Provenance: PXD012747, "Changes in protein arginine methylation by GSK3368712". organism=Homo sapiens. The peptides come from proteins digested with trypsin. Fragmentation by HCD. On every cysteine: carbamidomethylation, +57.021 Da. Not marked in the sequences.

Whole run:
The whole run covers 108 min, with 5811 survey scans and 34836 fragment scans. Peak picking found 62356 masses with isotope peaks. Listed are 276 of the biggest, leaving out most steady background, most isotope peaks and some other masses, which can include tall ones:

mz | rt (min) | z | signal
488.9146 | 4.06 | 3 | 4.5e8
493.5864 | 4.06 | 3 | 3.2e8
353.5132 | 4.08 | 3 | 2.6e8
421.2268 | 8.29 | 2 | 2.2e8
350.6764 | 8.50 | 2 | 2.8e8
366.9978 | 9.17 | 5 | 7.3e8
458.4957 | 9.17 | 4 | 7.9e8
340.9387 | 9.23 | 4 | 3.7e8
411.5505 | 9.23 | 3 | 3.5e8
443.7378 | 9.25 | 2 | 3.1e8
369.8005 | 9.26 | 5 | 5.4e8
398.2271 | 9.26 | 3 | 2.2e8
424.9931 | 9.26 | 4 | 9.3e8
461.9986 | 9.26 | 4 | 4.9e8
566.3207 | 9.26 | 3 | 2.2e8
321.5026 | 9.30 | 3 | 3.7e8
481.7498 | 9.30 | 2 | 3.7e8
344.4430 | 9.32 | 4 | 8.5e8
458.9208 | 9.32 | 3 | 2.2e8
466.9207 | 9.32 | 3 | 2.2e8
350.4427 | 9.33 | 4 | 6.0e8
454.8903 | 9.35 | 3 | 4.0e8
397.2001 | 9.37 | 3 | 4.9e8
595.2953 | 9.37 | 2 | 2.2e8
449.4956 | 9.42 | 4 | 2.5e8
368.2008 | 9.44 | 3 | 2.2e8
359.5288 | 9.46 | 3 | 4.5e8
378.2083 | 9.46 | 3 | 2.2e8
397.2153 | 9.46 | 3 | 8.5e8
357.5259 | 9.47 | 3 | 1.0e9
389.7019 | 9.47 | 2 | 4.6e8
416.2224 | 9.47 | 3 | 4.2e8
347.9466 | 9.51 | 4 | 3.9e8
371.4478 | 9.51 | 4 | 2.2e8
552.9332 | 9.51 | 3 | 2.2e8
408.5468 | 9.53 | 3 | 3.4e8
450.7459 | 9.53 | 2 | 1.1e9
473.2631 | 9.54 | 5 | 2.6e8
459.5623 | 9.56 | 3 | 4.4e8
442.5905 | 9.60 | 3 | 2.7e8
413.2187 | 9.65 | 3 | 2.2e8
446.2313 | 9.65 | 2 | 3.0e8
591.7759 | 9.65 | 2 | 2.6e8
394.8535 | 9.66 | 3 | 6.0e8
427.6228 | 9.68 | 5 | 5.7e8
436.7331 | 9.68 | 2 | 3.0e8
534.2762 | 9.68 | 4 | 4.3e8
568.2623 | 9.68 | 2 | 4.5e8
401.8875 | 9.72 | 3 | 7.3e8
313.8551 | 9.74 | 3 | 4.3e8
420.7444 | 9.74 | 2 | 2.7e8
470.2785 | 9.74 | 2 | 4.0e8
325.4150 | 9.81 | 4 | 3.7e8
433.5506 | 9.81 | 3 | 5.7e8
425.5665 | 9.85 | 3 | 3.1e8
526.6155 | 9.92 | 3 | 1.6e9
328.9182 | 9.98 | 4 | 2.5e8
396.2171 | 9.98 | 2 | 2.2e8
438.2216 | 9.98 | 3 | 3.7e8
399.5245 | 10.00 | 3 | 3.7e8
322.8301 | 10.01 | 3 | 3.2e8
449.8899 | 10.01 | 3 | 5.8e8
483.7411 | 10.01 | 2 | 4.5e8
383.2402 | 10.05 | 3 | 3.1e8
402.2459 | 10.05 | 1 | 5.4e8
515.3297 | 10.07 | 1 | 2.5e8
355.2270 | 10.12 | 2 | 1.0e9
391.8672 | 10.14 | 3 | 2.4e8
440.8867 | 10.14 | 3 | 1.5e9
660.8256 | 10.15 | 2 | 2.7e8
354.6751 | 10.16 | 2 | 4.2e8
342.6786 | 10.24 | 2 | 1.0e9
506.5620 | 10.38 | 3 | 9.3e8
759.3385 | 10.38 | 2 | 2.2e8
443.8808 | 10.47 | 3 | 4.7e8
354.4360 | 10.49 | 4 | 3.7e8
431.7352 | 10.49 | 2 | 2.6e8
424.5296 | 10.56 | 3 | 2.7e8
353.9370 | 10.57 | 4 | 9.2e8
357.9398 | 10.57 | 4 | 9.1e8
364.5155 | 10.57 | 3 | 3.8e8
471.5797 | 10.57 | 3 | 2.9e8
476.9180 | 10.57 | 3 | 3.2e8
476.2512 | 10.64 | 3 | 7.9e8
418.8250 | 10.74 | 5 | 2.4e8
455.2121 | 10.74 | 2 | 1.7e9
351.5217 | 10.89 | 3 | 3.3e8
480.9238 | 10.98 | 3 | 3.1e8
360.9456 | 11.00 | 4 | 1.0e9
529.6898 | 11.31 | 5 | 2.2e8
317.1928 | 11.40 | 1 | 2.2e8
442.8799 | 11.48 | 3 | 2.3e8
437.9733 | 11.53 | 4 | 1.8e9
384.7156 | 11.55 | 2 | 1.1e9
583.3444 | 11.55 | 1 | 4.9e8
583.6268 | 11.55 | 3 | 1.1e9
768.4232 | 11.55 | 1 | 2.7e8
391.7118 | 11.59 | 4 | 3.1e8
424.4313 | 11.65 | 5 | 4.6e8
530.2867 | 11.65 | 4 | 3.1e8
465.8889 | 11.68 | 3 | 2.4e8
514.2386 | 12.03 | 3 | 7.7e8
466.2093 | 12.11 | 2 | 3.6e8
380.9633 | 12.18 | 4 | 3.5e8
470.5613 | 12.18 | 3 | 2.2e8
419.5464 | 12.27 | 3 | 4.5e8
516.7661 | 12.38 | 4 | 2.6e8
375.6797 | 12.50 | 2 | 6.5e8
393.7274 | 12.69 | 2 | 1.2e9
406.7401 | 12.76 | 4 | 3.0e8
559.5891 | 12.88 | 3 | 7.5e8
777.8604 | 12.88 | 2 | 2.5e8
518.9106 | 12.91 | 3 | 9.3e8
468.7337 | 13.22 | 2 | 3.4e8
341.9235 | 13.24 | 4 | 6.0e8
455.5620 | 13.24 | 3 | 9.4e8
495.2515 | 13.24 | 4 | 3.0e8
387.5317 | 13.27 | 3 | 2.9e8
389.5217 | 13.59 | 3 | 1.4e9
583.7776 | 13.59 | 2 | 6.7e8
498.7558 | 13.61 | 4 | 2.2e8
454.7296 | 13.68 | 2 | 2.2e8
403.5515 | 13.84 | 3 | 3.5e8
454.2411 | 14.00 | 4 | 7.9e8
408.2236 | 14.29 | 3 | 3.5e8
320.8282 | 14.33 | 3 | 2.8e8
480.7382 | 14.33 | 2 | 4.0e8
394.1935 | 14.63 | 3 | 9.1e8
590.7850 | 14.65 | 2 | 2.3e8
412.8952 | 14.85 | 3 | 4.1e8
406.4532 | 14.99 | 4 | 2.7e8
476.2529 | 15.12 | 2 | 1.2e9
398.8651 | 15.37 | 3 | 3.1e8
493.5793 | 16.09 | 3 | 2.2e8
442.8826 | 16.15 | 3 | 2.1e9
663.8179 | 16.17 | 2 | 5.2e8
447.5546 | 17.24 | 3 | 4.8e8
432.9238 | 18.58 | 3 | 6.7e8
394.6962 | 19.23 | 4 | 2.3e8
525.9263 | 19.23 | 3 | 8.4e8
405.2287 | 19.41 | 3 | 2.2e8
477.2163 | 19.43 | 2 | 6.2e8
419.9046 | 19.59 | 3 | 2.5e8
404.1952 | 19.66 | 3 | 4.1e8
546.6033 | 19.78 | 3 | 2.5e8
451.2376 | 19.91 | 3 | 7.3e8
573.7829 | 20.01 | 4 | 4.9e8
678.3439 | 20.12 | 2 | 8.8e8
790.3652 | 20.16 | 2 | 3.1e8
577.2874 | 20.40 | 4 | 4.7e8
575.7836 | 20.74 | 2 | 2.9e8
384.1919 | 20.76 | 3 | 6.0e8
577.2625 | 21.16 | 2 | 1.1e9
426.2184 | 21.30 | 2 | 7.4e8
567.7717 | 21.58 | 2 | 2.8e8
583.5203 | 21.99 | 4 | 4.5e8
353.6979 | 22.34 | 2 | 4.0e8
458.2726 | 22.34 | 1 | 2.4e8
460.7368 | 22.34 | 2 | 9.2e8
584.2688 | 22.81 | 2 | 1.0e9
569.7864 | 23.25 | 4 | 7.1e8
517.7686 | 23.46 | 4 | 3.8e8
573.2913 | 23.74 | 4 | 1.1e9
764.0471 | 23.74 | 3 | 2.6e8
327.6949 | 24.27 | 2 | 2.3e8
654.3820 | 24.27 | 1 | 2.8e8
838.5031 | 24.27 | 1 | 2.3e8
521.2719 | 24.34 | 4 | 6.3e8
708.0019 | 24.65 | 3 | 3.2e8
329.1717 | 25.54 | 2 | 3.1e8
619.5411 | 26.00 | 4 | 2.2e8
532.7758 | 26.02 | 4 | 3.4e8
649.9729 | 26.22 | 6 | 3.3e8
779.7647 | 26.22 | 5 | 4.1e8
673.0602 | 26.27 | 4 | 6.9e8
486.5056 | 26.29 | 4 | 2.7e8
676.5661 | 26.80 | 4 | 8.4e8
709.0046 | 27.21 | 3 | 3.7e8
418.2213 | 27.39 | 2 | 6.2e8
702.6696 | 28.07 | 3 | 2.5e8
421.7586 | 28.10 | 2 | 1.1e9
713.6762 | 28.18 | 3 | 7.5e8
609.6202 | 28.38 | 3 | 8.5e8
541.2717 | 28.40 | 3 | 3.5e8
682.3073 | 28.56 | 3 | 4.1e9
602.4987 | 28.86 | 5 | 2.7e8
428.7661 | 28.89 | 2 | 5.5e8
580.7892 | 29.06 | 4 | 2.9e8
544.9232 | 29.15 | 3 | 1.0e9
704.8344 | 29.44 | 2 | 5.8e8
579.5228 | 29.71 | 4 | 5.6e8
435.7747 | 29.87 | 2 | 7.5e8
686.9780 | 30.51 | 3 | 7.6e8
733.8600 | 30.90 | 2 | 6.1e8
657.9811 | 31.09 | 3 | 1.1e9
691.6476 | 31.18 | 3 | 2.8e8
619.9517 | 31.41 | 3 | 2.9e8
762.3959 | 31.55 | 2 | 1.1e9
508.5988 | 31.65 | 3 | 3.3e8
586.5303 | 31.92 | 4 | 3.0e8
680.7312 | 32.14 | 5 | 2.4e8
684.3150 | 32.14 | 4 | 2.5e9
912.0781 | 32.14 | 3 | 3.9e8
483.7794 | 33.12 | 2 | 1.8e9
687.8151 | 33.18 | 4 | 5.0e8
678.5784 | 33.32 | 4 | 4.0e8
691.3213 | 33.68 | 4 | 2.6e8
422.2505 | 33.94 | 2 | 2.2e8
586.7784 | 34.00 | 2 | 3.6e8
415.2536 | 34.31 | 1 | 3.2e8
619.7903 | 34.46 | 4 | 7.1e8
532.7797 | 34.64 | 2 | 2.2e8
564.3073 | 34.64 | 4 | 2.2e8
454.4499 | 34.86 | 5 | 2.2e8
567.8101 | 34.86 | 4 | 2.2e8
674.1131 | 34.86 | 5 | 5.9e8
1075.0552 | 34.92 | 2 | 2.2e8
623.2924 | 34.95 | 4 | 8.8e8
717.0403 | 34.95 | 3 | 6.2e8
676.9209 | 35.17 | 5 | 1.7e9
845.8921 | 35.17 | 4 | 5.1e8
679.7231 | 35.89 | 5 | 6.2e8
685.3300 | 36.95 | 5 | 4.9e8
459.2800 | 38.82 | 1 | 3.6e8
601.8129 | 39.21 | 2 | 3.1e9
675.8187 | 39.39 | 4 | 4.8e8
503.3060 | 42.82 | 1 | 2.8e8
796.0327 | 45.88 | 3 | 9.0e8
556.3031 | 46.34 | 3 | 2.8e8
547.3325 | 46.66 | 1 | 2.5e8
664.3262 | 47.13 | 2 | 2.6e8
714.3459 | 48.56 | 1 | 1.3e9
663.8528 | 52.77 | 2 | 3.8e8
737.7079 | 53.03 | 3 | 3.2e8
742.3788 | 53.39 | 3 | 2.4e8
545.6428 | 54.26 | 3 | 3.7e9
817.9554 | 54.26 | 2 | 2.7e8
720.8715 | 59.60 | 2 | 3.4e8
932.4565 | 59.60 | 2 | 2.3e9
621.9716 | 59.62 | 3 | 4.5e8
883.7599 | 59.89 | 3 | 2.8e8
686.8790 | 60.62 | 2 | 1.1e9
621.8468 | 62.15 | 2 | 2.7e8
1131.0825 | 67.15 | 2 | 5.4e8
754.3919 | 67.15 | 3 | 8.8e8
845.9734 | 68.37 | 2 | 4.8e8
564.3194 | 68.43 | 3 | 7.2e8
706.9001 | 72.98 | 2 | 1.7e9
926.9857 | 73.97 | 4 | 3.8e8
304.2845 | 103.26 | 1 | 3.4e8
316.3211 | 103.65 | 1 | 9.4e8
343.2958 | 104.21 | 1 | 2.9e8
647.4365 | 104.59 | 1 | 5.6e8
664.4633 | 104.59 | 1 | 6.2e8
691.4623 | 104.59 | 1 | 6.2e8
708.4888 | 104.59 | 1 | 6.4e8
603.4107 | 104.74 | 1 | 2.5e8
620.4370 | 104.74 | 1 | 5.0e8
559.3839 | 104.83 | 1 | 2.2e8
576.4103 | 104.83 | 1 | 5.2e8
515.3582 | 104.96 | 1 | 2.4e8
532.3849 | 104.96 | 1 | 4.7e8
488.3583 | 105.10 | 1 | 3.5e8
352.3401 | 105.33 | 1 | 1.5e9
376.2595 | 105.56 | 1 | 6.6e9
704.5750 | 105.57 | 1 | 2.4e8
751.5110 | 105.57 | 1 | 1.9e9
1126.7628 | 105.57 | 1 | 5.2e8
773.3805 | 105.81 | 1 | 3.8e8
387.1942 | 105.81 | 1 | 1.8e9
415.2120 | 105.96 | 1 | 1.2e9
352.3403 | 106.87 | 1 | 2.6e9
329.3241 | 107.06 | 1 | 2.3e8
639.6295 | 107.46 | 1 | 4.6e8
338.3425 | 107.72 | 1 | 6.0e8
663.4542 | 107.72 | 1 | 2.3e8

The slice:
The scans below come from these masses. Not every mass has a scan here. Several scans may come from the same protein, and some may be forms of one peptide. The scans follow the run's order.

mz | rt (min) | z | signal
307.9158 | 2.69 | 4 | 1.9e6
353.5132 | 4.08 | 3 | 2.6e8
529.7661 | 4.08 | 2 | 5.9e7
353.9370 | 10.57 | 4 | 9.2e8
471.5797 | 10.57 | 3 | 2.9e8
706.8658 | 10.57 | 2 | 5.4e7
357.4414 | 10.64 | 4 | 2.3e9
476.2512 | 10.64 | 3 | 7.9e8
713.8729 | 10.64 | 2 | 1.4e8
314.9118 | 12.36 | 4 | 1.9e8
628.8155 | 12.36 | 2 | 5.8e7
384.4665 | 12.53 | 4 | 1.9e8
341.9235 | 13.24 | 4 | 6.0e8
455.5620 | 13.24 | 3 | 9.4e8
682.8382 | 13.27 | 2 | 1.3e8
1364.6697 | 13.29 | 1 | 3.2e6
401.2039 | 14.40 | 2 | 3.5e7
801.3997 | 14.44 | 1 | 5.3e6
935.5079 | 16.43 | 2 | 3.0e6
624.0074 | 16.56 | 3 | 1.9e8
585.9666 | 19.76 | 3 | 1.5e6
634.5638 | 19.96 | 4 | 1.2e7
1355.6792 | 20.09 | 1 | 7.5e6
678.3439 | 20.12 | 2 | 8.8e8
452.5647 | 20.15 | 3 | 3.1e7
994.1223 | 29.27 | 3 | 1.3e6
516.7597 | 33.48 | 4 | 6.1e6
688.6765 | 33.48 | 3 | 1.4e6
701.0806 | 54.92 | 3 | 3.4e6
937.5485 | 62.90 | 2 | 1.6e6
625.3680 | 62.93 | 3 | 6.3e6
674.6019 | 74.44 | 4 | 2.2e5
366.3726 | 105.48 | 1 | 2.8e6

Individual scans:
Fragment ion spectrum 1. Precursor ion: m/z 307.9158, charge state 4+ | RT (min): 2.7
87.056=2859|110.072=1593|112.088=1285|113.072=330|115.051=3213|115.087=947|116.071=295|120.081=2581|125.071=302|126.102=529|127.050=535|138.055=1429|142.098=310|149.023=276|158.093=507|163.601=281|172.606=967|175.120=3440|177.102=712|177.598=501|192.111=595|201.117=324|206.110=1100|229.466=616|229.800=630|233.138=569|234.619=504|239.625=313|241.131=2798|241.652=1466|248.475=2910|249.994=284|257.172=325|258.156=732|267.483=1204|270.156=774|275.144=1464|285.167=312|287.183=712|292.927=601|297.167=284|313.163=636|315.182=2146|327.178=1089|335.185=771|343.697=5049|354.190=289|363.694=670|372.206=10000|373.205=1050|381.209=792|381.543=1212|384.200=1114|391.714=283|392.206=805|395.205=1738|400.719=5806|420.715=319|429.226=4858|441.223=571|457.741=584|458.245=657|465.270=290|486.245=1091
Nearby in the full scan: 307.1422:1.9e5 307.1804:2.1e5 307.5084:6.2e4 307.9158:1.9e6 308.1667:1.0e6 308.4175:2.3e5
Likeliest peptide: SR(me)GGGGGGFHR(me)R
Certainty: 0.85
Peak identities: internal-GG-CO 87.056, imm H 110.072, imm R-NH3 112.088, internal-GG 115.051, imm F 120.081, b3^2 158.093, y1 175.120, b4-H2O^2 177.598, b5-H2O^2 206.110, y5^3 229.466, y3-NH3^2 233.138, b6-H2O^2 234.619, b2-NH3 241.131, y3^2 241.652, y6^3 248.475, b2 258.156, y7^3 267.483, internal-R(me)GG 285.167, a3 287.183, b3-H2O 297.167, b3 315.182, y5-NH3^2 335.185, y5^2 343.697, b4-H2O 354.190, y6-NH3^2 363.694, b4 372.206, y11^3 381.209, y7-NH3^2 392.206, y7^2 400.719, y8-NH3^2 420.715, b5 429.226, y9^2 457.741, y9^2+i 458.245, y3-NH3 465.270, b6 486.245

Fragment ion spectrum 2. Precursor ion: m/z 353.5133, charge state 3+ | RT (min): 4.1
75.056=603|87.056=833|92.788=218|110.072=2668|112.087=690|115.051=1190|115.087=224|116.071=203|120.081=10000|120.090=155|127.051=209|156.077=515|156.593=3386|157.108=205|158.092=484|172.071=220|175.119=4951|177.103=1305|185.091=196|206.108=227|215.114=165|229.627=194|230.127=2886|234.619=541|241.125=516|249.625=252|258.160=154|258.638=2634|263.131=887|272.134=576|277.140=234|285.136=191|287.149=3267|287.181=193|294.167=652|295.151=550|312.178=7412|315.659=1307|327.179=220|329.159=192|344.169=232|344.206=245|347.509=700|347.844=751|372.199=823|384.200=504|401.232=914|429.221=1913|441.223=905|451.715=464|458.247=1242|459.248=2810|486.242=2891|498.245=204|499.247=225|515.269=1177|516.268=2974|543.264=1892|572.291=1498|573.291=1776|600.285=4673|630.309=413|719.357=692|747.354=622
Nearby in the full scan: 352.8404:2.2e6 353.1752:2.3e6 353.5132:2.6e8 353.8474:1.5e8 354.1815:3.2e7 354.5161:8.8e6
Relative to scan 1, the neutral mass is about 170.12 Da lighter. Recurring here: scan 1's b3^2, b4, b5, b6 and y1. Moved by the same mass, divided by the ion's charge: that scan's y3^2 to 156.593 (y2^2 here), y5^2 to 258.638 (y4^2 here), y7^2 to 315.659 (y6^2 here).
Likeliest peptide: SR(me)GGGGGGFHR
Certainty: 0.99
Peak identities: internal-GG-CO 87.056, imm H 110.072, imm R-NH3 112.087, internal-GG 115.051, imm F 120.081, y2^2 156.593, y1-H2O 157.108, b3^2 158.092, internal-GGG 172.071, y1 175.119, b5-H2O^2 206.108, b5^2 215.114, y3^2 230.127, b6-H2O^2 234.619, y4^2 258.638, b7-H2O^2 263.131, b7^2 272.134, internal-FH 285.136, y5^2 287.149, a3 287.181, y2-H2O 294.167, y2-NH3 295.151, y2 312.178, y6^2 315.659, y7^2 344.169, a4 344.206, precursor-H2O^3 347.509, precursor-H2O^3+i 347.844, b4 372.199, b5 429.221, a6 458.247, y3 459.248, b6 486.242, y4-NH3 499.247, a7 515.269, y4 516.268, b7 543.264, a8 572.291, y5 573.291, b8 600.285, y6 630.309, a9 719.357, b9 747.354

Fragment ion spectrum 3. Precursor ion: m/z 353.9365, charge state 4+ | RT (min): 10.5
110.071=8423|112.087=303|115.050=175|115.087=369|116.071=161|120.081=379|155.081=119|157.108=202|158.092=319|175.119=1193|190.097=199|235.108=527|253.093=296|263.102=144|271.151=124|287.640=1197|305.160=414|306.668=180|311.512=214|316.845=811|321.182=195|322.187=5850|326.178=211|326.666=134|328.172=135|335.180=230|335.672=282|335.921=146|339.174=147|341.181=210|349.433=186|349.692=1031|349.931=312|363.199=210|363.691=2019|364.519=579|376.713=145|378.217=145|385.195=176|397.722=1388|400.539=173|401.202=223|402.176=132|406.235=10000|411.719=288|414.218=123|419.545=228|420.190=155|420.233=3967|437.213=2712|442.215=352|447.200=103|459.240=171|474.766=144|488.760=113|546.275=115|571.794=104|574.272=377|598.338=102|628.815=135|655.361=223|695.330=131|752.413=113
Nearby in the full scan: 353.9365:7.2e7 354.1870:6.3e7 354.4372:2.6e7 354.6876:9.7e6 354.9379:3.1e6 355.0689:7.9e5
Likeliest peptide: RGGGGGR(me)GGLHDFR
Certainty: 0.99
Peak identities: imm H 110.071, imm R-NH3 112.087, internal-GG 115.050, imm F 120.081, y1-H2O 157.108, y1-NH3 158.092, y1 175.119, internal-DF-CO 235.108, internal-HD 253.093, internal-DF 263.102, b3 271.151, y4^2 287.640, y2-NH3 305.160, b7^2 306.668, y2 322.187, b11^3 326.178, b8-NH3^2 326.666, b4 328.172, b8^2 335.180, y5-NH3^2 335.672, precursor-H2O^4 349.433, b9^2 363.691, b12^3 364.519, b5 385.195, y12^3 400.539, y7^2 401.202, b10-NH3^2 411.719, a6 414.218, y13^3 419.545, y3-NH3 420.190, b10^2 420.233, y3 437.213, b6 442.215, b11^2 488.760, b12^2 546.275, y11^2 571.794, y4 574.272, y13^2 628.815

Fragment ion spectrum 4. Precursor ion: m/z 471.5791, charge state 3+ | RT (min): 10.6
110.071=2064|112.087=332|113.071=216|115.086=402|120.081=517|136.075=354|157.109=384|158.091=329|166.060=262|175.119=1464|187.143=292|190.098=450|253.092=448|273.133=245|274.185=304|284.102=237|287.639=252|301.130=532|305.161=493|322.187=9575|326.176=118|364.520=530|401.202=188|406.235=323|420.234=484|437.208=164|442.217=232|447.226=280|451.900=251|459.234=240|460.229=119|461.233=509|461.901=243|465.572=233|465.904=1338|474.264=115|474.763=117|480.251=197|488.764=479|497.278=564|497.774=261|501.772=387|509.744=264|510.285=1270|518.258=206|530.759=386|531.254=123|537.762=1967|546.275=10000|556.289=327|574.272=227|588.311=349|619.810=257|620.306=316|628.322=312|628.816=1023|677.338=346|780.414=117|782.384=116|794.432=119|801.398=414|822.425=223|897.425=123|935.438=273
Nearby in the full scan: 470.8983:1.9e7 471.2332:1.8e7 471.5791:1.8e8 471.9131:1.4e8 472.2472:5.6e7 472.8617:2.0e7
The same neutral mass as scan 3, in a different charge state and at about the same time. Shared peaks include scan 3's b11^2, b12^2, y1, y2, y4, y4^2, y7^2 and y13^2.
Likeliest peptide: RGGGGGR(me)GGLHDFR
Certainty: 0.98
Peak identities: imm H 110.071, imm R-NH3 112.087, imm F 120.081, y1-H2O 157.109, y1-NH3 158.091, y1 175.119, internal-HD 253.092, y4^2 287.639, y2-NH3 305.161, y2 322.187, b8-H2O^2 326.176, y7^2 401.202, b10^2 420.234, b6 442.217, precursor-H2O^3 465.572, precursor-NH3^3 465.904, b11-NH3^2 480.251, b11^2 488.764, b12-NH3^2 537.762, b12^2 546.275, y4 574.272, b13^2 619.810, y13-NH3^2 620.306, y13^2 628.816, y7 801.398, b10-NH3 822.425

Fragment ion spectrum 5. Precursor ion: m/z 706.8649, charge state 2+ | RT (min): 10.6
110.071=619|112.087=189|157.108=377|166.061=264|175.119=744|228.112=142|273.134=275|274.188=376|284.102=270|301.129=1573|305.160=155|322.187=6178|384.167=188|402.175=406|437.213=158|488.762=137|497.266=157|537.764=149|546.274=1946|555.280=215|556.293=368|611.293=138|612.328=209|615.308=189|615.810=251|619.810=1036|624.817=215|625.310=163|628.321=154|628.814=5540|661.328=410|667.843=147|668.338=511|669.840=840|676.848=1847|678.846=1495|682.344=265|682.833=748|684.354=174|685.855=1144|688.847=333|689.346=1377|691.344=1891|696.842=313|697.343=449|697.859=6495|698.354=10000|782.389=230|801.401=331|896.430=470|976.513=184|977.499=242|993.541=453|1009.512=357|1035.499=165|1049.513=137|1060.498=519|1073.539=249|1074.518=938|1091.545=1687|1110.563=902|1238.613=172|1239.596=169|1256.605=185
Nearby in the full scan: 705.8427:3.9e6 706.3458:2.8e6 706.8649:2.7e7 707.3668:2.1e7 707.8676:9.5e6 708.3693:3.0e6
The same neutral mass as scan 4, in a different charge state and at about the same time. Shared peaks include that scan's b11^2, b12^2, b13^2, y1, y2, y7 and y13^2.
Likeliest peptide: RGGGGGR(me)GGLHDFR
Certainty: 0.90
Peak identities: imm H 110.071, imm R-NH3 112.087, y1-H2O 157.108, y1 175.119, y2-NH3 305.160, y2 322.187, y3 437.213, b11^2 488.762, b12-NH3^2 537.764, b12^2 546.274, b13-NH3^2 611.293, b7 612.328, b13^2 619.810, y13^2 628.814, precursor-H2O^2 697.859, precursor-NH3^2 698.354, y7 801.401, b11 976.513, b12-H2O 1073.539, b12-NH3 1074.518, b12 1091.545, b13 1238.613, y13-NH3 1239.596

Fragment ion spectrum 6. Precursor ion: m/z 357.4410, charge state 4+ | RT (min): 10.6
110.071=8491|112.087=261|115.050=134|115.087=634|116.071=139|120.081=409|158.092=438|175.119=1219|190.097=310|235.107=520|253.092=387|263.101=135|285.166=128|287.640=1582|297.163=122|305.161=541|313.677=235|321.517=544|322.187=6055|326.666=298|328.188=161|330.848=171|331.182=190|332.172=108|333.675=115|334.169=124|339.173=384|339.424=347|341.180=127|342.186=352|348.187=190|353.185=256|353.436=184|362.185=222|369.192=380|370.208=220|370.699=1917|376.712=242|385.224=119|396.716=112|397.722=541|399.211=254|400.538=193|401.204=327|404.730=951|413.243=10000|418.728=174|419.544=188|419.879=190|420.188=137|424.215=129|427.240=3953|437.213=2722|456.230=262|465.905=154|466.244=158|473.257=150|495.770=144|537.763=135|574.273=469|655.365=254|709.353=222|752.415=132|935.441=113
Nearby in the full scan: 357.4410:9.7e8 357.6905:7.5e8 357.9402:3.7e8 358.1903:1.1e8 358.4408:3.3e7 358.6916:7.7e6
Relative to scan 3, this peptide measures about 14.02 Da heavier. Shared peaks include scan 3's y1, y2, y3, y4, y4^2, y7^2, y12^3 and y13^3. Shifted by that mass, divided by the ion's charge: scan 3's b3 to 285.166, b4 to 342.186, b5 to 399.211, b6 to 456.230, b7^2 to 313.677.
Likeliest peptide: R(me)GGGGGR(me)GGLHDFR
Certainty: 0.85
Peak identities: imm H 110.071, imm R-NH3 112.087, internal-GG 115.050, imm F 120.081, y1-NH3 158.092, y1 175.119, internal-DF-CO 235.107, internal-HD 253.092, internal-DF 263.101, b3 285.166, y4^2 287.640, y2-NH3 305.161, b7^2 313.677, y2 322.187, b11^3 330.848, b11^3+i 331.182, b8-NH3^2 333.675, b4 342.186, precursor-NH3^4 353.185, precursor-NH3^4+i 353.436, b9-NH3^2 362.185, b12^3 369.192, b9^2 370.699, b5 399.211, y12^3 400.538, y7^2 401.204, b10-NH3^2 418.728, y13^3 419.544, y13^3+i 419.879, y3-NH3 420.188, b10^2 427.240, y3 437.213, b6 456.230, b11^2 495.770, y4 574.273

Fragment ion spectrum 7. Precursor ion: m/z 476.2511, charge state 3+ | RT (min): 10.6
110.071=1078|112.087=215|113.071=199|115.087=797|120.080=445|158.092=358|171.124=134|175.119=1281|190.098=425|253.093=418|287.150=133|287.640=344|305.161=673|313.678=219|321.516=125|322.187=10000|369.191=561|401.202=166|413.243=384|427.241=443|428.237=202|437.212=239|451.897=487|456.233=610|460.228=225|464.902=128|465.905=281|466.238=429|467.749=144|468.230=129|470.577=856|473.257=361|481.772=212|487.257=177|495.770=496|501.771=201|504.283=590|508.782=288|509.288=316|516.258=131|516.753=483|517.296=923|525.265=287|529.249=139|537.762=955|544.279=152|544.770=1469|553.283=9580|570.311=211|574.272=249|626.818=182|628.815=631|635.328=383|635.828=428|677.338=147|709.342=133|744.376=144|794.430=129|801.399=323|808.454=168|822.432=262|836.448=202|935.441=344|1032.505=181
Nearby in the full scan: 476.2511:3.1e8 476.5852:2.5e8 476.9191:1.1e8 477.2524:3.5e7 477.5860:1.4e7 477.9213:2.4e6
Same neutral mass as scan 6, at another charge and at about the same time. The peaks in common include that scan's b10^2, b11^2, y1, y2, y3, y4, y4^2 and y7^2.
Likeliest peptide: R(me)GGGGGR(me)GGLHDFR
Certainty: 0.90
Peak identities: imm H 110.071, imm R-NH3 112.087, imm F 120.080, y1-NH3 158.092, y1 175.119, internal-HD 253.093, y4^2 287.640, y2-NH3 305.161, b7^2 313.678, y2 322.187, y7^2 401.202, b10^2 427.241, a6 428.237, y3 437.212, b6 456.233, precursor-NH3^3 470.577, b11-NH3^2 487.257, b11^2 495.770, b12-H2O^2 544.279, b12-NH3^2 544.770, b12^2 553.283, y4 574.272, b13^2 626.818, y13^2 628.815, y6 744.376, y7 801.399, b10-NH3 836.448

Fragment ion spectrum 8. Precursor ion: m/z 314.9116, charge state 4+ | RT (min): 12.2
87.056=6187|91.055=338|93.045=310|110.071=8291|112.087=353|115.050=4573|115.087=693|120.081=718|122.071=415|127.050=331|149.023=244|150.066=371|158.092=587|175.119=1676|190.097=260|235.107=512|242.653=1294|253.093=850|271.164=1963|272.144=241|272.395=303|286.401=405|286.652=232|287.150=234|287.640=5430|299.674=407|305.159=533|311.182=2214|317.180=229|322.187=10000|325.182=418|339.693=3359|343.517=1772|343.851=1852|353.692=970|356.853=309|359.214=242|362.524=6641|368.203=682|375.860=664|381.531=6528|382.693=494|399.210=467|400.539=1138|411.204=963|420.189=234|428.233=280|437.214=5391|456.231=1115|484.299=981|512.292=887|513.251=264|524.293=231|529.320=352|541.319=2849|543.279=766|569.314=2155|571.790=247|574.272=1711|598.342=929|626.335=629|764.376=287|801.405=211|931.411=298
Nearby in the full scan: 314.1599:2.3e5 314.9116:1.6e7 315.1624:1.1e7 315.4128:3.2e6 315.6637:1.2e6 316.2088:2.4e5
Compared with scan 5, this peptide measures about 156.10 Da lighter. Shared peaks include scan 5's y1, y2, y3 and y7. Moved by the same mass: that scan's b7 to 456.231 (b6 here).
Likeliest peptide: GGGGGR(me)GGLHDFR
Certainty: 0.99
Peak identities: a2 87.056, imm H 110.071, imm R-NH3 112.087, b2 115.050, imm F 120.081, y1-NH3 158.092, y1 175.119, internal-HD 253.093, y10^4 272.144, y10^4+i 272.395, y11^4 286.401, y11^4+i 286.652, y4^2 287.640, y2-NH3 305.159, y2 322.187, y9^3 343.517, y9^3+i 343.851, y10^3 362.524, y11^3 381.531, y12^3 400.539, y3-NH3 420.189, a6 428.233, y3 437.214, b6 456.231, b7 513.251, y10^2 543.279, y11^2 571.790, y4 574.272, y7 801.405

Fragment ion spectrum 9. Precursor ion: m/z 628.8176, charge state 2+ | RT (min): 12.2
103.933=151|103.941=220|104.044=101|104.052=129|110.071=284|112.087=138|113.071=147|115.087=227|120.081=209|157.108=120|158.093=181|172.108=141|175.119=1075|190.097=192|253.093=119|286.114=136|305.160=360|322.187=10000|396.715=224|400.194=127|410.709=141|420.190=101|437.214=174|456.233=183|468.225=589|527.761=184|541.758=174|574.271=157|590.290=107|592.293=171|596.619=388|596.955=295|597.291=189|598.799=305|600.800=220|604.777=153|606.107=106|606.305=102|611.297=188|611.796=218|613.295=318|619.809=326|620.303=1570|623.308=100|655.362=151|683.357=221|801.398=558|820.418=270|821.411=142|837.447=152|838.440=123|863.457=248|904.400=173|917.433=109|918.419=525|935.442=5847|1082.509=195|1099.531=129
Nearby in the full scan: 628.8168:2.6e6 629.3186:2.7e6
The same neutral mass as scan 8, at another charge and at about the same time. Shared peaks include scan 8's b6, y1, y2, y3, y4 and y7.
Likeliest peptide: GGGGGR(me)GGLHDFR
Certainty: 0.99
Peak identities: imm H 110.071, imm R-NH3 112.087, imm F 120.081, y1-H2O 157.108, y1-NH3 158.093, y1 175.119, internal-HD 253.093, b5 286.114, y2-NH3 305.160, y2 322.187, b10^2 410.709, y3-NH3 420.190, y3 437.214, b6 456.233, b11^2 468.225, b12^2 541.758, y4 574.271, precursor-H2O^2 619.809, precursor-NH3^2 620.303, a9 655.362, b9 683.357, y7 801.398, b10 820.418, b11-H2O 917.433, b11-NH3 918.419, b11 935.442, b12 1082.509

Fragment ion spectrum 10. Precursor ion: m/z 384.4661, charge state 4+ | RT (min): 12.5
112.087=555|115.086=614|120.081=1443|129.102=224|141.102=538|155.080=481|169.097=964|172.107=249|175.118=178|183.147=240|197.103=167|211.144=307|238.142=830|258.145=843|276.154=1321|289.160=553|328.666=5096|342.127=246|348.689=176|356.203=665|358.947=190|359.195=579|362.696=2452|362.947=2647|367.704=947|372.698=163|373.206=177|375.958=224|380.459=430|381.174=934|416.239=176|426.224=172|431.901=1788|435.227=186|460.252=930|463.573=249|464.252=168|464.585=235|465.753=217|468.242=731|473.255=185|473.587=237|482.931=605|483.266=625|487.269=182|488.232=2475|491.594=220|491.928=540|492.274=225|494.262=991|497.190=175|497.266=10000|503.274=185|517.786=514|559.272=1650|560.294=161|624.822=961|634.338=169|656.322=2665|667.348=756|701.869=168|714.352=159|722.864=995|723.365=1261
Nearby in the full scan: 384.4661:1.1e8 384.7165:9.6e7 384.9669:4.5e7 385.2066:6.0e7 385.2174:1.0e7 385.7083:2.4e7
Likeliest peptide: unknown

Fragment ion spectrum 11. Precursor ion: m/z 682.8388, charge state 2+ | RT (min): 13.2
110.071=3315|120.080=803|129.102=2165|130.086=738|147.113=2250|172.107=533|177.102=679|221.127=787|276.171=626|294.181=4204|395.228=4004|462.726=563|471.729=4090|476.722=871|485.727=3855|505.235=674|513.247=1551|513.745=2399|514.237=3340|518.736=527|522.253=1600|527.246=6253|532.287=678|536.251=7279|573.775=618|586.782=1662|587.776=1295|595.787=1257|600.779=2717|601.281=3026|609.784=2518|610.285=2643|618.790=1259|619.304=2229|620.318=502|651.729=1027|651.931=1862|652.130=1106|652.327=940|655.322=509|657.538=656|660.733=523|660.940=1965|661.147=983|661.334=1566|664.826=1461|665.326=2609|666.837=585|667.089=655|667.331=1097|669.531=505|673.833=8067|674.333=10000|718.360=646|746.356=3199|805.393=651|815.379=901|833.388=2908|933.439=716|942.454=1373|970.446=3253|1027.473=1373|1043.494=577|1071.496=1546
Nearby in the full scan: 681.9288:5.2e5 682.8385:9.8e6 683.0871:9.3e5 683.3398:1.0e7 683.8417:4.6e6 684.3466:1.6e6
Likeliest peptide: GFGR(me)GGAESHTFK
Certainty: 0.99
Peak identities: imm H 110.071, imm F 120.080, y1-H2O 129.102, y1-NH3 130.086, y1 147.113, a2 177.102, y2-H2O 276.171, y2 294.181, y3 395.228, b10-H2O^2 476.722, b10^2 485.727, b11-H2O^2 527.246, y4 532.287, b11^2 536.251, b12-H2O^2 600.779, b12-H2O^2+i 601.281, b12^2 609.784, b12^2+i 610.285, precursor-H2O^2 673.833, precursor-H2O^2+i 674.333, a8 718.360, b8 746.356, a9 805.393, b9-H2O 815.379, b9 833.388, y9 933.439, a10 942.454, b10 970.446, a11 1043.494, b11 1071.496

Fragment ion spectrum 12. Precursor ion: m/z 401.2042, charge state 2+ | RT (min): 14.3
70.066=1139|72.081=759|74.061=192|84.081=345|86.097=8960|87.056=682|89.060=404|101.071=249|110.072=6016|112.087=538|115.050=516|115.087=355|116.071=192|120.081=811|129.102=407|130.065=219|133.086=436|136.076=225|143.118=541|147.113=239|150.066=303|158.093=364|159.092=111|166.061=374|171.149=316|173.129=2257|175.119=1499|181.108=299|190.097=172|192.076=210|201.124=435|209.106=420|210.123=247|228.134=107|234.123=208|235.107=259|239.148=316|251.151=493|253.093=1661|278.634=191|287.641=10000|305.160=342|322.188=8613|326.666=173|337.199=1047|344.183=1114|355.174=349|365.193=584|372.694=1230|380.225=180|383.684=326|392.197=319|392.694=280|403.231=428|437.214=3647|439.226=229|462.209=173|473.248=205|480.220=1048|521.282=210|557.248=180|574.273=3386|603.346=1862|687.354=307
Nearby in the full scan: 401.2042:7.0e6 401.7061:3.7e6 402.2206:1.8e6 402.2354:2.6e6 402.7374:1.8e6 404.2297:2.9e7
Against scan 8, this peptide measures about 455.22 Da lighter. The peaks in common include that scan's b2, y1, y2, y3, y4 and y4^2. Shifted by that mass, divided by the ion's charge: scan 8's y11^2 to 344.183 (y5^2 here).
Likeliest peptide: GGLHDFR
Certainty: 0.99
Peak identities: imm L/I 86.097, a2 87.056, imm H 110.072, imm R-NH3 112.087, b2 115.050, imm F 120.081, y1-NH3 158.093, y1 175.119, b3-H2O 210.123, b3 228.134, internal-LH 251.151, internal-HD 253.093, y4-H2O^2 278.634, y4^2 287.641, y2-NH3 305.160, y2 322.188, a4 337.199, y5^2 344.183, b4 365.193, y6^2 372.694, precursor-H2O^2 392.197, precursor-NH3^2 392.694, y3 437.214, b5-H2O 462.209, b5 480.220, y4-NH3 557.248, y4 574.273, y5 687.354

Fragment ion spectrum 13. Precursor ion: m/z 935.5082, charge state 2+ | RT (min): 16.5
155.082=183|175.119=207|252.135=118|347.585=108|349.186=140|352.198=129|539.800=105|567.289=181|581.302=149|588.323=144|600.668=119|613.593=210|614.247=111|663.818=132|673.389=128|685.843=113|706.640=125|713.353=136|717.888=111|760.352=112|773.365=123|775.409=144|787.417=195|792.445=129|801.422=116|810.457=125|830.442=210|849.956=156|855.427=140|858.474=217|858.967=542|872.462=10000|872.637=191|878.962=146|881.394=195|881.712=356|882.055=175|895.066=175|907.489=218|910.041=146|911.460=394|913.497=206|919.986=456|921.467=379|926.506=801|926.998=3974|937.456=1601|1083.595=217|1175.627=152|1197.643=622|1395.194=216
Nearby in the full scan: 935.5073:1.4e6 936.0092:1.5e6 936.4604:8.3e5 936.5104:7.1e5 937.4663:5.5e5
Likeliest peptide: GPPPPGR(me)GGPPPPPPPATGR
Certainty: 0.90
Peak identities: b2 155.082, y1 175.119, b3 252.135, b4 349.186, b12^2 539.800, y6-NH3 581.302, b13^2 588.323, b7 673.389, y8-NH3 775.409, b9 787.417, y8 792.445, y17-NH3^2 801.422, y18-NH3^2 849.956, y18^2 858.474, y9-NH3 872.462, precursor-H2O^2 926.506, precursor-NH3^2 926.998, y11 1083.595, b13 1175.627, y13 1197.643

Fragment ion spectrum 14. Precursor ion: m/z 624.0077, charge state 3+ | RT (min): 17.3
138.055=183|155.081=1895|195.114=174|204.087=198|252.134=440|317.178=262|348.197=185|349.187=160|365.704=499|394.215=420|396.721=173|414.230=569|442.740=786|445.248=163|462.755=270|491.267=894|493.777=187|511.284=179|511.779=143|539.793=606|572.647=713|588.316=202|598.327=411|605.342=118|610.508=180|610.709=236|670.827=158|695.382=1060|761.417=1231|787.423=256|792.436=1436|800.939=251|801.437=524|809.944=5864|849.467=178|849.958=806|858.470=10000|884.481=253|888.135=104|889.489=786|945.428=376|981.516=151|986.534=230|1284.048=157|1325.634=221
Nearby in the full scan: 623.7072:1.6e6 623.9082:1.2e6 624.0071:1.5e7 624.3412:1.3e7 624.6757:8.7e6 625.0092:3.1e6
The same neutral mass as scan 13, at another charge. Shared peaks include scan 13's b2, b3, b4, b9, b12^2, b13^2, y8 and y18^2.
Likeliest peptide: GPPPPGR(me)GGPPPPPPPATGR
Certainty: 0.99
Peak identities: b2 155.081, internal-PP 195.114, b3 252.134, y7^2 348.197, b4 349.187, b8^2 365.704, b9^2 394.215, y8^2 396.721, b10^2 442.740, y9^2 445.248, b11^2 491.267, y10^2 493.777, b12^2 539.793, y18^3 572.647, b13^2 588.316, y6 598.327, y7 695.382, y16^2 761.417, b9 787.423, y8 792.436, y17-H2O^2 800.939, y17-NH3^2 801.437, y17^2 809.944, y18-H2O^2 849.467, y18-NH3^2 849.958, y18^2 858.470, b10 884.481, y9 889.489, b11 981.516, y10 986.534

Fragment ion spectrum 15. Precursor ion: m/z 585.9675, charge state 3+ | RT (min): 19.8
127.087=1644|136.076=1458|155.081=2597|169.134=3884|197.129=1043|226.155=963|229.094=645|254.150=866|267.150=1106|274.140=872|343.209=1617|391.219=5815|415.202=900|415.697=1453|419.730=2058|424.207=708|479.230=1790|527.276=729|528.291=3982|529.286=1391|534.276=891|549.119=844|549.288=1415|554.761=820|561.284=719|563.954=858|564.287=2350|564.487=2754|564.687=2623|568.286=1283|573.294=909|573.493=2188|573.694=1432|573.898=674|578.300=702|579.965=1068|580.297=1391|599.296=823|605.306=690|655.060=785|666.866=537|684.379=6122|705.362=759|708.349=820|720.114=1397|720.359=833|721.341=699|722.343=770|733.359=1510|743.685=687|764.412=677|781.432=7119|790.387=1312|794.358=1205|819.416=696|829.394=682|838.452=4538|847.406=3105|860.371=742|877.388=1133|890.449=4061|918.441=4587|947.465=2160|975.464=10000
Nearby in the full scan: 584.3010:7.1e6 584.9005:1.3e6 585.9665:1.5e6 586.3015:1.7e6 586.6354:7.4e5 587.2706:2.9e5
Likeliest peptide: TER(me)FGQGGAGPVGGQGPR(me)
Certainty: 0.80
Peak identities: internal-GP-CO 127.087, internal-GP 155.081, internal-PV-CO 169.134, internal-PV 197.129, internal-GPV 254.150, y3 343.209, y8^2 391.219, b8-H2O^2 415.202, b8-NH3^2 415.697, y9^2 419.730, b8^2 424.207, b10-H2O^2 479.230, y5 528.291, y6-NH3 568.286, precursor-H2O^3 579.965, precursor-NH3^3 580.297, b5 605.306, y7 684.379, b6 733.359, y8-NH3 764.412, y8 781.432, b7 790.387, y17-NH3^2 819.416, b8-H2O 829.394, y9 838.452, b8 847.406, a9 890.449, b9 918.441, a10 947.465, b10 975.464

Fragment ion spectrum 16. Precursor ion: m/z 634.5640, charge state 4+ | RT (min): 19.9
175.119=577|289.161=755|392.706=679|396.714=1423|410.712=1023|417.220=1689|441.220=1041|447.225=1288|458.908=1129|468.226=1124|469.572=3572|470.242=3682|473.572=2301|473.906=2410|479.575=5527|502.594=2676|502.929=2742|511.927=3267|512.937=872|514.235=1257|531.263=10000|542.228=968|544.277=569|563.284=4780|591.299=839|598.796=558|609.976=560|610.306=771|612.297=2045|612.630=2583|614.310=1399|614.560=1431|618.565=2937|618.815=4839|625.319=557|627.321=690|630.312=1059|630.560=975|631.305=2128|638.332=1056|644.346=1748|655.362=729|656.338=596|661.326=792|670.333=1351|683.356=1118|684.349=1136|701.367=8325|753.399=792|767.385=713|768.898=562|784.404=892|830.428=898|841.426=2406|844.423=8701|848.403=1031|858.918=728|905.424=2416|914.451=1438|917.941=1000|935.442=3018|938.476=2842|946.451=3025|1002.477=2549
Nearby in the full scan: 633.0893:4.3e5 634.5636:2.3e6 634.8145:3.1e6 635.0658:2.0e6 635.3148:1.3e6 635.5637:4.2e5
Relative to scan 9, the neutral mass is about 1278.61 Da heavier. Shared peaks include scan 9's b9, b10^2, b11, b11^2 and y1.
Likeliest peptide: GGGGGR(me)GGLHDFR(me)SPPPGM(ox)GLNQNR
Certainty: 0.75
Peak identities: y1 175.119, y2 289.161, b10^2 410.712, y3 417.220, b14^3 447.225, b11^2 468.226, b15^3 479.575, b16^3 511.927, y4-NH3 514.235, y4 531.263, b17^3 544.277, b18^3 563.284, y11^2 598.796, b19^3 612.297, b19^3+i 612.630, precursor-CH4SO^4 618.565, precursor-CH4SO^4+i 618.815, y5-NH3 627.321, precursor-NH3^4 630.312, precursor-NH3^4+i 630.560, b20^3 631.305, y5 644.346, a9 655.362, b14-H2O^2 661.326, b14^2 670.333, b9 683.356, y6 701.367, b16^2 767.385, y7-CH4SO 784.404, y8-CH4SO 841.426, b18^2 844.423, y7 848.403, y8 905.424, b19^2 917.941, b11 935.442, y9-CH4SO 938.476, b20^2 946.451, y9 1002.477

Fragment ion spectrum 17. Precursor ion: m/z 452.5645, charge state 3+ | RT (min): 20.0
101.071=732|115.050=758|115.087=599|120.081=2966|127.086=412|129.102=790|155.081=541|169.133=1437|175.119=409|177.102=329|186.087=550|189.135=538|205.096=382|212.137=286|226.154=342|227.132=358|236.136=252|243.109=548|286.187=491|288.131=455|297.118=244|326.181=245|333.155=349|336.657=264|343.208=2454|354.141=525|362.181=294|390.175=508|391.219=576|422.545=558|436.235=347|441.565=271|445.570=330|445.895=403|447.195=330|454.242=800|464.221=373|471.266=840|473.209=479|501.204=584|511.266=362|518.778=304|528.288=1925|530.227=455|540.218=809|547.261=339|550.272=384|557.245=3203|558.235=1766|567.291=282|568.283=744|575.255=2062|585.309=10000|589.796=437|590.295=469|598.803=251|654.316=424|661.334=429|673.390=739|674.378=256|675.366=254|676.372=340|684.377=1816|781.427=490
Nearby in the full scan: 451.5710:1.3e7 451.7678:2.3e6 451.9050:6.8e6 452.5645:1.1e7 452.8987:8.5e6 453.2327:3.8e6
Likeliest peptide: FGQGGAGPVGGQGPR(me)
Certainty: 0.99
Peak identities: imm Q 101.071, internal-GG 115.050, imm F 120.081, internal-GP-CO 127.086, internal-GP 155.081, a2 177.102, internal-GQ 186.087, y1 189.135, b2 205.096, y4^2 236.136, internal-GQG 243.109, y2 286.187, y3-NH3 326.181, b3 333.155, y3 343.208, a4 362.181, b4 390.175, y8^2 391.219, b5 447.195, y4-NH3 454.242, y4 471.266, b6-NH3 501.204, y5-NH3 511.266, y5 528.288, a7 547.261, b7-H2O 557.245, b7-NH3 558.235, y6-NH3 568.283, b7 575.255, y6 585.309, y7 684.377, y8 781.427

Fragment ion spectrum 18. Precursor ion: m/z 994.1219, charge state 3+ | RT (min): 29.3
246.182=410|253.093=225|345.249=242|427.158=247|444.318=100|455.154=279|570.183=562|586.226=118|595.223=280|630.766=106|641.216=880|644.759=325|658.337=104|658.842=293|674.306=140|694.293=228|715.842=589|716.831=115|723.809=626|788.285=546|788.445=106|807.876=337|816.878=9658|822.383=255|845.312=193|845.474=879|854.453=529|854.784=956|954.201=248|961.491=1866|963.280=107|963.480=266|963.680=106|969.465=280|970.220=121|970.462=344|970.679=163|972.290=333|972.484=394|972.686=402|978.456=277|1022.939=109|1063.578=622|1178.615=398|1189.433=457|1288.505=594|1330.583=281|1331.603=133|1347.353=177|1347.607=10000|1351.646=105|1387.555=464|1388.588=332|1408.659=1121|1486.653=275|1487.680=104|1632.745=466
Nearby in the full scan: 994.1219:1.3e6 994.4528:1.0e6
Likeliest peptide: no peptide assigned

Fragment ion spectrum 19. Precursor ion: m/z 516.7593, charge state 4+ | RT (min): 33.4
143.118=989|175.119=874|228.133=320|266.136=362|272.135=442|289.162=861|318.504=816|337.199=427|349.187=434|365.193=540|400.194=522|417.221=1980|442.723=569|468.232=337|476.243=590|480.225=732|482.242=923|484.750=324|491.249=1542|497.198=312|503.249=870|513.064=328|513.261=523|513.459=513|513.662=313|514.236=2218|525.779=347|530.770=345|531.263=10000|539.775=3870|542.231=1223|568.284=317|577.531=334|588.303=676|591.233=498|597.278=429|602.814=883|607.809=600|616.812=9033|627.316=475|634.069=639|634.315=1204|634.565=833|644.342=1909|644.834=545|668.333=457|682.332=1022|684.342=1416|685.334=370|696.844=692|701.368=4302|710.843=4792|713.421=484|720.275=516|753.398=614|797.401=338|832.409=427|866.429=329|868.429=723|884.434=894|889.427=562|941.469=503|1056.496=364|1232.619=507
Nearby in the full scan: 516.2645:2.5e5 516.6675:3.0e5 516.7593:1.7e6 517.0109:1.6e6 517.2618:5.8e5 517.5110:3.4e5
Against scan 12, this peptide measures about 1262.61 Da heavier. Recurring here: scan 12's b3, b4, b5 and y1.
Likeliest peptide: GGLHDFR(me)SPPPGMGLNQNR
Certainty: 0.99
Peak identities: y1 175.119, b3 228.133, y4^2 266.136, y2-NH3 272.135, y2 289.162, a4 337.199, internal-PPPG 349.187, b4 365.193, y3-NH3 400.194, y3 417.221, b8^2 442.723, b5 480.225, b9-H2O^2 482.242, b9^2 491.249, y4-NH3 514.236, b10-H2O^2 530.770, y4 531.263, b10^2 539.775, b11^2 588.303, b12-H2O^2 607.809, b12^2 616.812, y5-NH3 627.316, y12^2 634.315, y5 644.342, b13^2 682.332, y6-NH3 684.342, y6 701.368, b14^2 710.843, b7 797.401, y7 832.409, b8-H2O 866.429, b8 884.434, y8 889.427, b12 1232.619

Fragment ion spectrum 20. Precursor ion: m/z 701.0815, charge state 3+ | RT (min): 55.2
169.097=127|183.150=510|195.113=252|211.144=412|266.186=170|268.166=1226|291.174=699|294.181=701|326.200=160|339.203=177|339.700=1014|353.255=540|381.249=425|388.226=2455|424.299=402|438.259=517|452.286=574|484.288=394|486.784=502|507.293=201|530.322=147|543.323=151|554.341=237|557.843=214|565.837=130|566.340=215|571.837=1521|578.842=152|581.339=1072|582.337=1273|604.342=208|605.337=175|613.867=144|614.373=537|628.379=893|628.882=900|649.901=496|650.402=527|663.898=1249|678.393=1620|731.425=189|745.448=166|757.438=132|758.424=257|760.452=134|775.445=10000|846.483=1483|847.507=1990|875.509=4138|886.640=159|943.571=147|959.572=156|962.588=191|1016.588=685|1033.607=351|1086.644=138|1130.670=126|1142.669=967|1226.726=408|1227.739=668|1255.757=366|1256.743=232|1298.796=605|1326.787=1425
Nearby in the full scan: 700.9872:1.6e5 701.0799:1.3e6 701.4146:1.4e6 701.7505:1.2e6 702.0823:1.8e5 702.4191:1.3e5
Likeliest peptide: GR(me)SGPLPPVPLGIAPPPPTPR(me)
Certainty: 0.80
Peak identities: internal-AP 169.097, internal-PL-CO 183.150, internal-PP 195.113, internal-PL 211.144, internal-GPL 268.166, y5^2 291.174, internal-PPV 294.181, internal-GIAP 339.203, y6^2 339.700, internal-PLGI 381.249, y7^2 388.226, b9^2 438.259, internal-PLGIA 452.286, y4 484.288, b10^2 486.784, b11^2 543.323, a6 554.341, b12^2 571.837, y5 581.339, b6 582.337, y12^2 613.867, b13^2 628.379, b13^2+i 628.882, b14^2 663.898, y6 678.393, y7-H2O 757.438, b8-H2O 758.424, y15^2 760.452, y7 775.445, y8 846.483, b9 875.509, y9 959.572, y10 1016.588, b12 1142.669, y12 1226.726, b13 1255.757, a14 1298.796, b14 1326.787

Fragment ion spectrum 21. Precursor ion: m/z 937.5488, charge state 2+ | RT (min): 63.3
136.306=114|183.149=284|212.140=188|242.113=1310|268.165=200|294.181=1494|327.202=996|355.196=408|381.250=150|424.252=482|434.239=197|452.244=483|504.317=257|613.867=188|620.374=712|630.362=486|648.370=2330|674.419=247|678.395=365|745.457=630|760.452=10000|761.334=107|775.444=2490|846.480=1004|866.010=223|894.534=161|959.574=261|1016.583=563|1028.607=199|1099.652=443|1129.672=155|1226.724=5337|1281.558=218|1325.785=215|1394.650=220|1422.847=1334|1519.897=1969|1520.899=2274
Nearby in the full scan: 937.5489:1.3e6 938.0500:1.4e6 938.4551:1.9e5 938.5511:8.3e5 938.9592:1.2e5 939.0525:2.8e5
Likeliest peptide: SGPLPPVPLGIAPPPPTPR(me)
Certainty: 0.99
Peak identities: b3 242.113, internal-GPL 268.165, internal-PPV 294.181, a4 327.202, b4 355.196, internal-PLGI 381.250, a5 424.252, b5-H2O 434.239, b5 452.244, internal-PLPPV 504.317, y12^2 613.867, a7 620.374, b7-H2O 630.362, b7 648.370, y6 678.395, y15^2 760.452, y7 775.444, y8 846.480, y9 959.574, y10 1016.583, b11 1028.607, b12 1099.652, y11 1129.672, y12 1226.724, y13 1325.785, y14 1422.847, y15 1519.897, y15+i 1520.899

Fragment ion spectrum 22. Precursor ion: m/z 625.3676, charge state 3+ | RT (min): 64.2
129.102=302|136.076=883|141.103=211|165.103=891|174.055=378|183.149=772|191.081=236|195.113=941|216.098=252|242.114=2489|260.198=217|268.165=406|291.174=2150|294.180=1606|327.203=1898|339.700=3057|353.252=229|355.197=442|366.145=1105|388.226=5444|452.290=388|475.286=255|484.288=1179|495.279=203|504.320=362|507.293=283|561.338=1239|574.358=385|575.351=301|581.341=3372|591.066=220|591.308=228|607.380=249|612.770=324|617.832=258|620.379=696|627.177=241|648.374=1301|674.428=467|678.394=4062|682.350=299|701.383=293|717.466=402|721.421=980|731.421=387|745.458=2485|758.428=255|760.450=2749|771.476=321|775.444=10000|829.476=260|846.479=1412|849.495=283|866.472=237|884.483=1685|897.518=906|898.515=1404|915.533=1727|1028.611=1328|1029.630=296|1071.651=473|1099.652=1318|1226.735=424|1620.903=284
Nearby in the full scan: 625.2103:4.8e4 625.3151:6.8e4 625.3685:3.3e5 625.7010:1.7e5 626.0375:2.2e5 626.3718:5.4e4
Same neutral mass as scan 21, at another charge. Shared peaks include that scan's b7, b11, b12, y6, y7, y8, y12 and y15^2.
Likeliest peptide: SGPLPPVPLGIAPPPPTPR(me)
Certainty: 0.99
Peak identities: internal-PP 195.113, b3 242.114, internal-GPL 268.165, y5^2 291.174, internal-PPV 294.180, a4 327.203, y6^2 339.700, b4 355.197, y7^2 388.226, y4 484.288, internal-PLPPV 504.320, internal-PPVPLG 561.338, y5 581.341, a7 620.379, b7 648.374, y6 678.394, y7-NH3 758.428, y15^2 760.450, y7 775.444, y8 846.479, b10-H2O 897.518, b10 915.533, b11 1028.611, a12 1071.651, b12 1099.652, y12 1226.735

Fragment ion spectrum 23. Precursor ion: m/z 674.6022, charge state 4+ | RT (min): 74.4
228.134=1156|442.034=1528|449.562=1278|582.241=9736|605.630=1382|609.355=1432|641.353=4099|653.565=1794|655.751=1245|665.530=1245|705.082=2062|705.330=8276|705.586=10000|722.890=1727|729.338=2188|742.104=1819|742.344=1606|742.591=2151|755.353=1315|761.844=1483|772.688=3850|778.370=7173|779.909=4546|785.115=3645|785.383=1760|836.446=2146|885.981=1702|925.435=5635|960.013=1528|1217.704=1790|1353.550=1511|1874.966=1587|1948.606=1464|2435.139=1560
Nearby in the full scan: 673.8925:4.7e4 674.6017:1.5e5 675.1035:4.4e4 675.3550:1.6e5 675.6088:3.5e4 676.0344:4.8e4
Likeliest peptide: HCGNIPVFVINYPLTLKPFYM(ox)R
Certainty: 0.90
Peak identities: b5 582.241, y10-CH4SO^2 609.355, y10^2 641.353, y11^2 722.890, y5 729.338, b7 778.370, y12^2 779.909, y13^2 836.446, y14^2 885.981, b8 925.435, y10-CH4SO 1217.704

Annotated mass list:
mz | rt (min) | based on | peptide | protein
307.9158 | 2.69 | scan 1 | SR(me)GGGGGGFHR(me)R | SFPQ
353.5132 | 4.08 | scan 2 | SR(me)GGGGGGFHR | SFPQ
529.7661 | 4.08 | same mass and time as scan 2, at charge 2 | SR(me)GGGGGGFHR | SFPQ
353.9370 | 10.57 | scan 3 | RGGGGGR(me)GGLHDFR | SFPQ
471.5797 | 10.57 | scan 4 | RGGGGGR(me)GGLHDFR | SFPQ
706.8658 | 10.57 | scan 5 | RGGGGGR(me)GGLHDFR | SFPQ
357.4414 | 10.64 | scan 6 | R(me)GGGGGR(me)GGLHDFR | SFPQ
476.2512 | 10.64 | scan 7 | R(me)GGGGGR(me)GGLHDFR | SFPQ
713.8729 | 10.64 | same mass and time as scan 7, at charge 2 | R(me)GGGGGR(me)GGLHDFR | SFPQ
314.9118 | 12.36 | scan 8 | GGGGGR(me)GGLHDFR | SFPQ
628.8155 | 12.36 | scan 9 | GGGGGR(me)GGLHDFR | SFPQ
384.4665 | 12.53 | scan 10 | unassigned | -
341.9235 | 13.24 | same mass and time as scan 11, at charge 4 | GFGR(me)GGAESHTFK | CRIP1
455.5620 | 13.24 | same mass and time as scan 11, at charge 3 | GFGR(me)GGAESHTFK | CRIP1
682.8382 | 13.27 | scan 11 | GFGR(me)GGAESHTFK | CRIP1
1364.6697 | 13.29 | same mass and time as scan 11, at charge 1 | GFGR(me)GGAESHTFK | CRIP1
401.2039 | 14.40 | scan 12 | GGLHDFR | SFPQ
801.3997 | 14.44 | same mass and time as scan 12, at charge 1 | GGLHDFR | SFPQ
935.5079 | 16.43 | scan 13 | GPPPPGR(me)GGPPPPPPPATGR | WAS
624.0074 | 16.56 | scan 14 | GPPPPGR(me)GGPPPPPPPATGR | WAS
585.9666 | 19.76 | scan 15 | TER(me)FGQGGAGPVGGQGPR(me) (uncertain) | SFPQ, if the peptide is right
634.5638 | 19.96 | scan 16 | GGGGGR(me)GGLHDFR(me)SPPPGM(ox)GLNQNR (uncertain) | SFPQ, if the peptide is right
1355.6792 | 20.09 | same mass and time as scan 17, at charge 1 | FGQGGAGPVGGQGPR(me) | SFPQ
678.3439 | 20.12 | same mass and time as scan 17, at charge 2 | FGQGGAGPVGGQGPR(me) | SFPQ
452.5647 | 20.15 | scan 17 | FGQGGAGPVGGQGPR(me) | SFPQ
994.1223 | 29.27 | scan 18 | unassigned | -
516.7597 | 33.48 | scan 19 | GGLHDFR(me)SPPPGMGLNQNR | SFPQ
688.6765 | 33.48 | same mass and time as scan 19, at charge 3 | GGLHDFR(me)SPPPGMGLNQNR | SFPQ
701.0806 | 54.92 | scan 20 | GR(me)SGPLPPVPLGIAPPPPTPR(me) (uncertain) | WAS, if the peptide is right
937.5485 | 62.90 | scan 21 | SGPLPPVPLGIAPPPPTPR(me) | WAS
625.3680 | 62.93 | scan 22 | SGPLPPVPLGIAPPPPTPR(me) | WAS
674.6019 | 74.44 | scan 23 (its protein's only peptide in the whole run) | HCGNIPVFVINYPLTLKPFYM(ox)R | NARS2 (rests on one peptide)
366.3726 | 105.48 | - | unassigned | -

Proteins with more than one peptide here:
- Scans 1, 2, 3, 4, 5, 6, 7, 8, 9, 12, 17 and 19: 7 peptides of Splicing factor, proline- and glutamine-rich (SFPQ, P23246). These scans cover residues 8-44 and 667-681 of its 707 residues. Scans 15 and 16 may belong here too.
- Scans 13, 14, 21 and 22: 2 peptides of Actin nucleation-promoting factor WAS (WAS, P42768). These scans cover residues 339-377 of its 502 residues. Scan 20 may belong here too.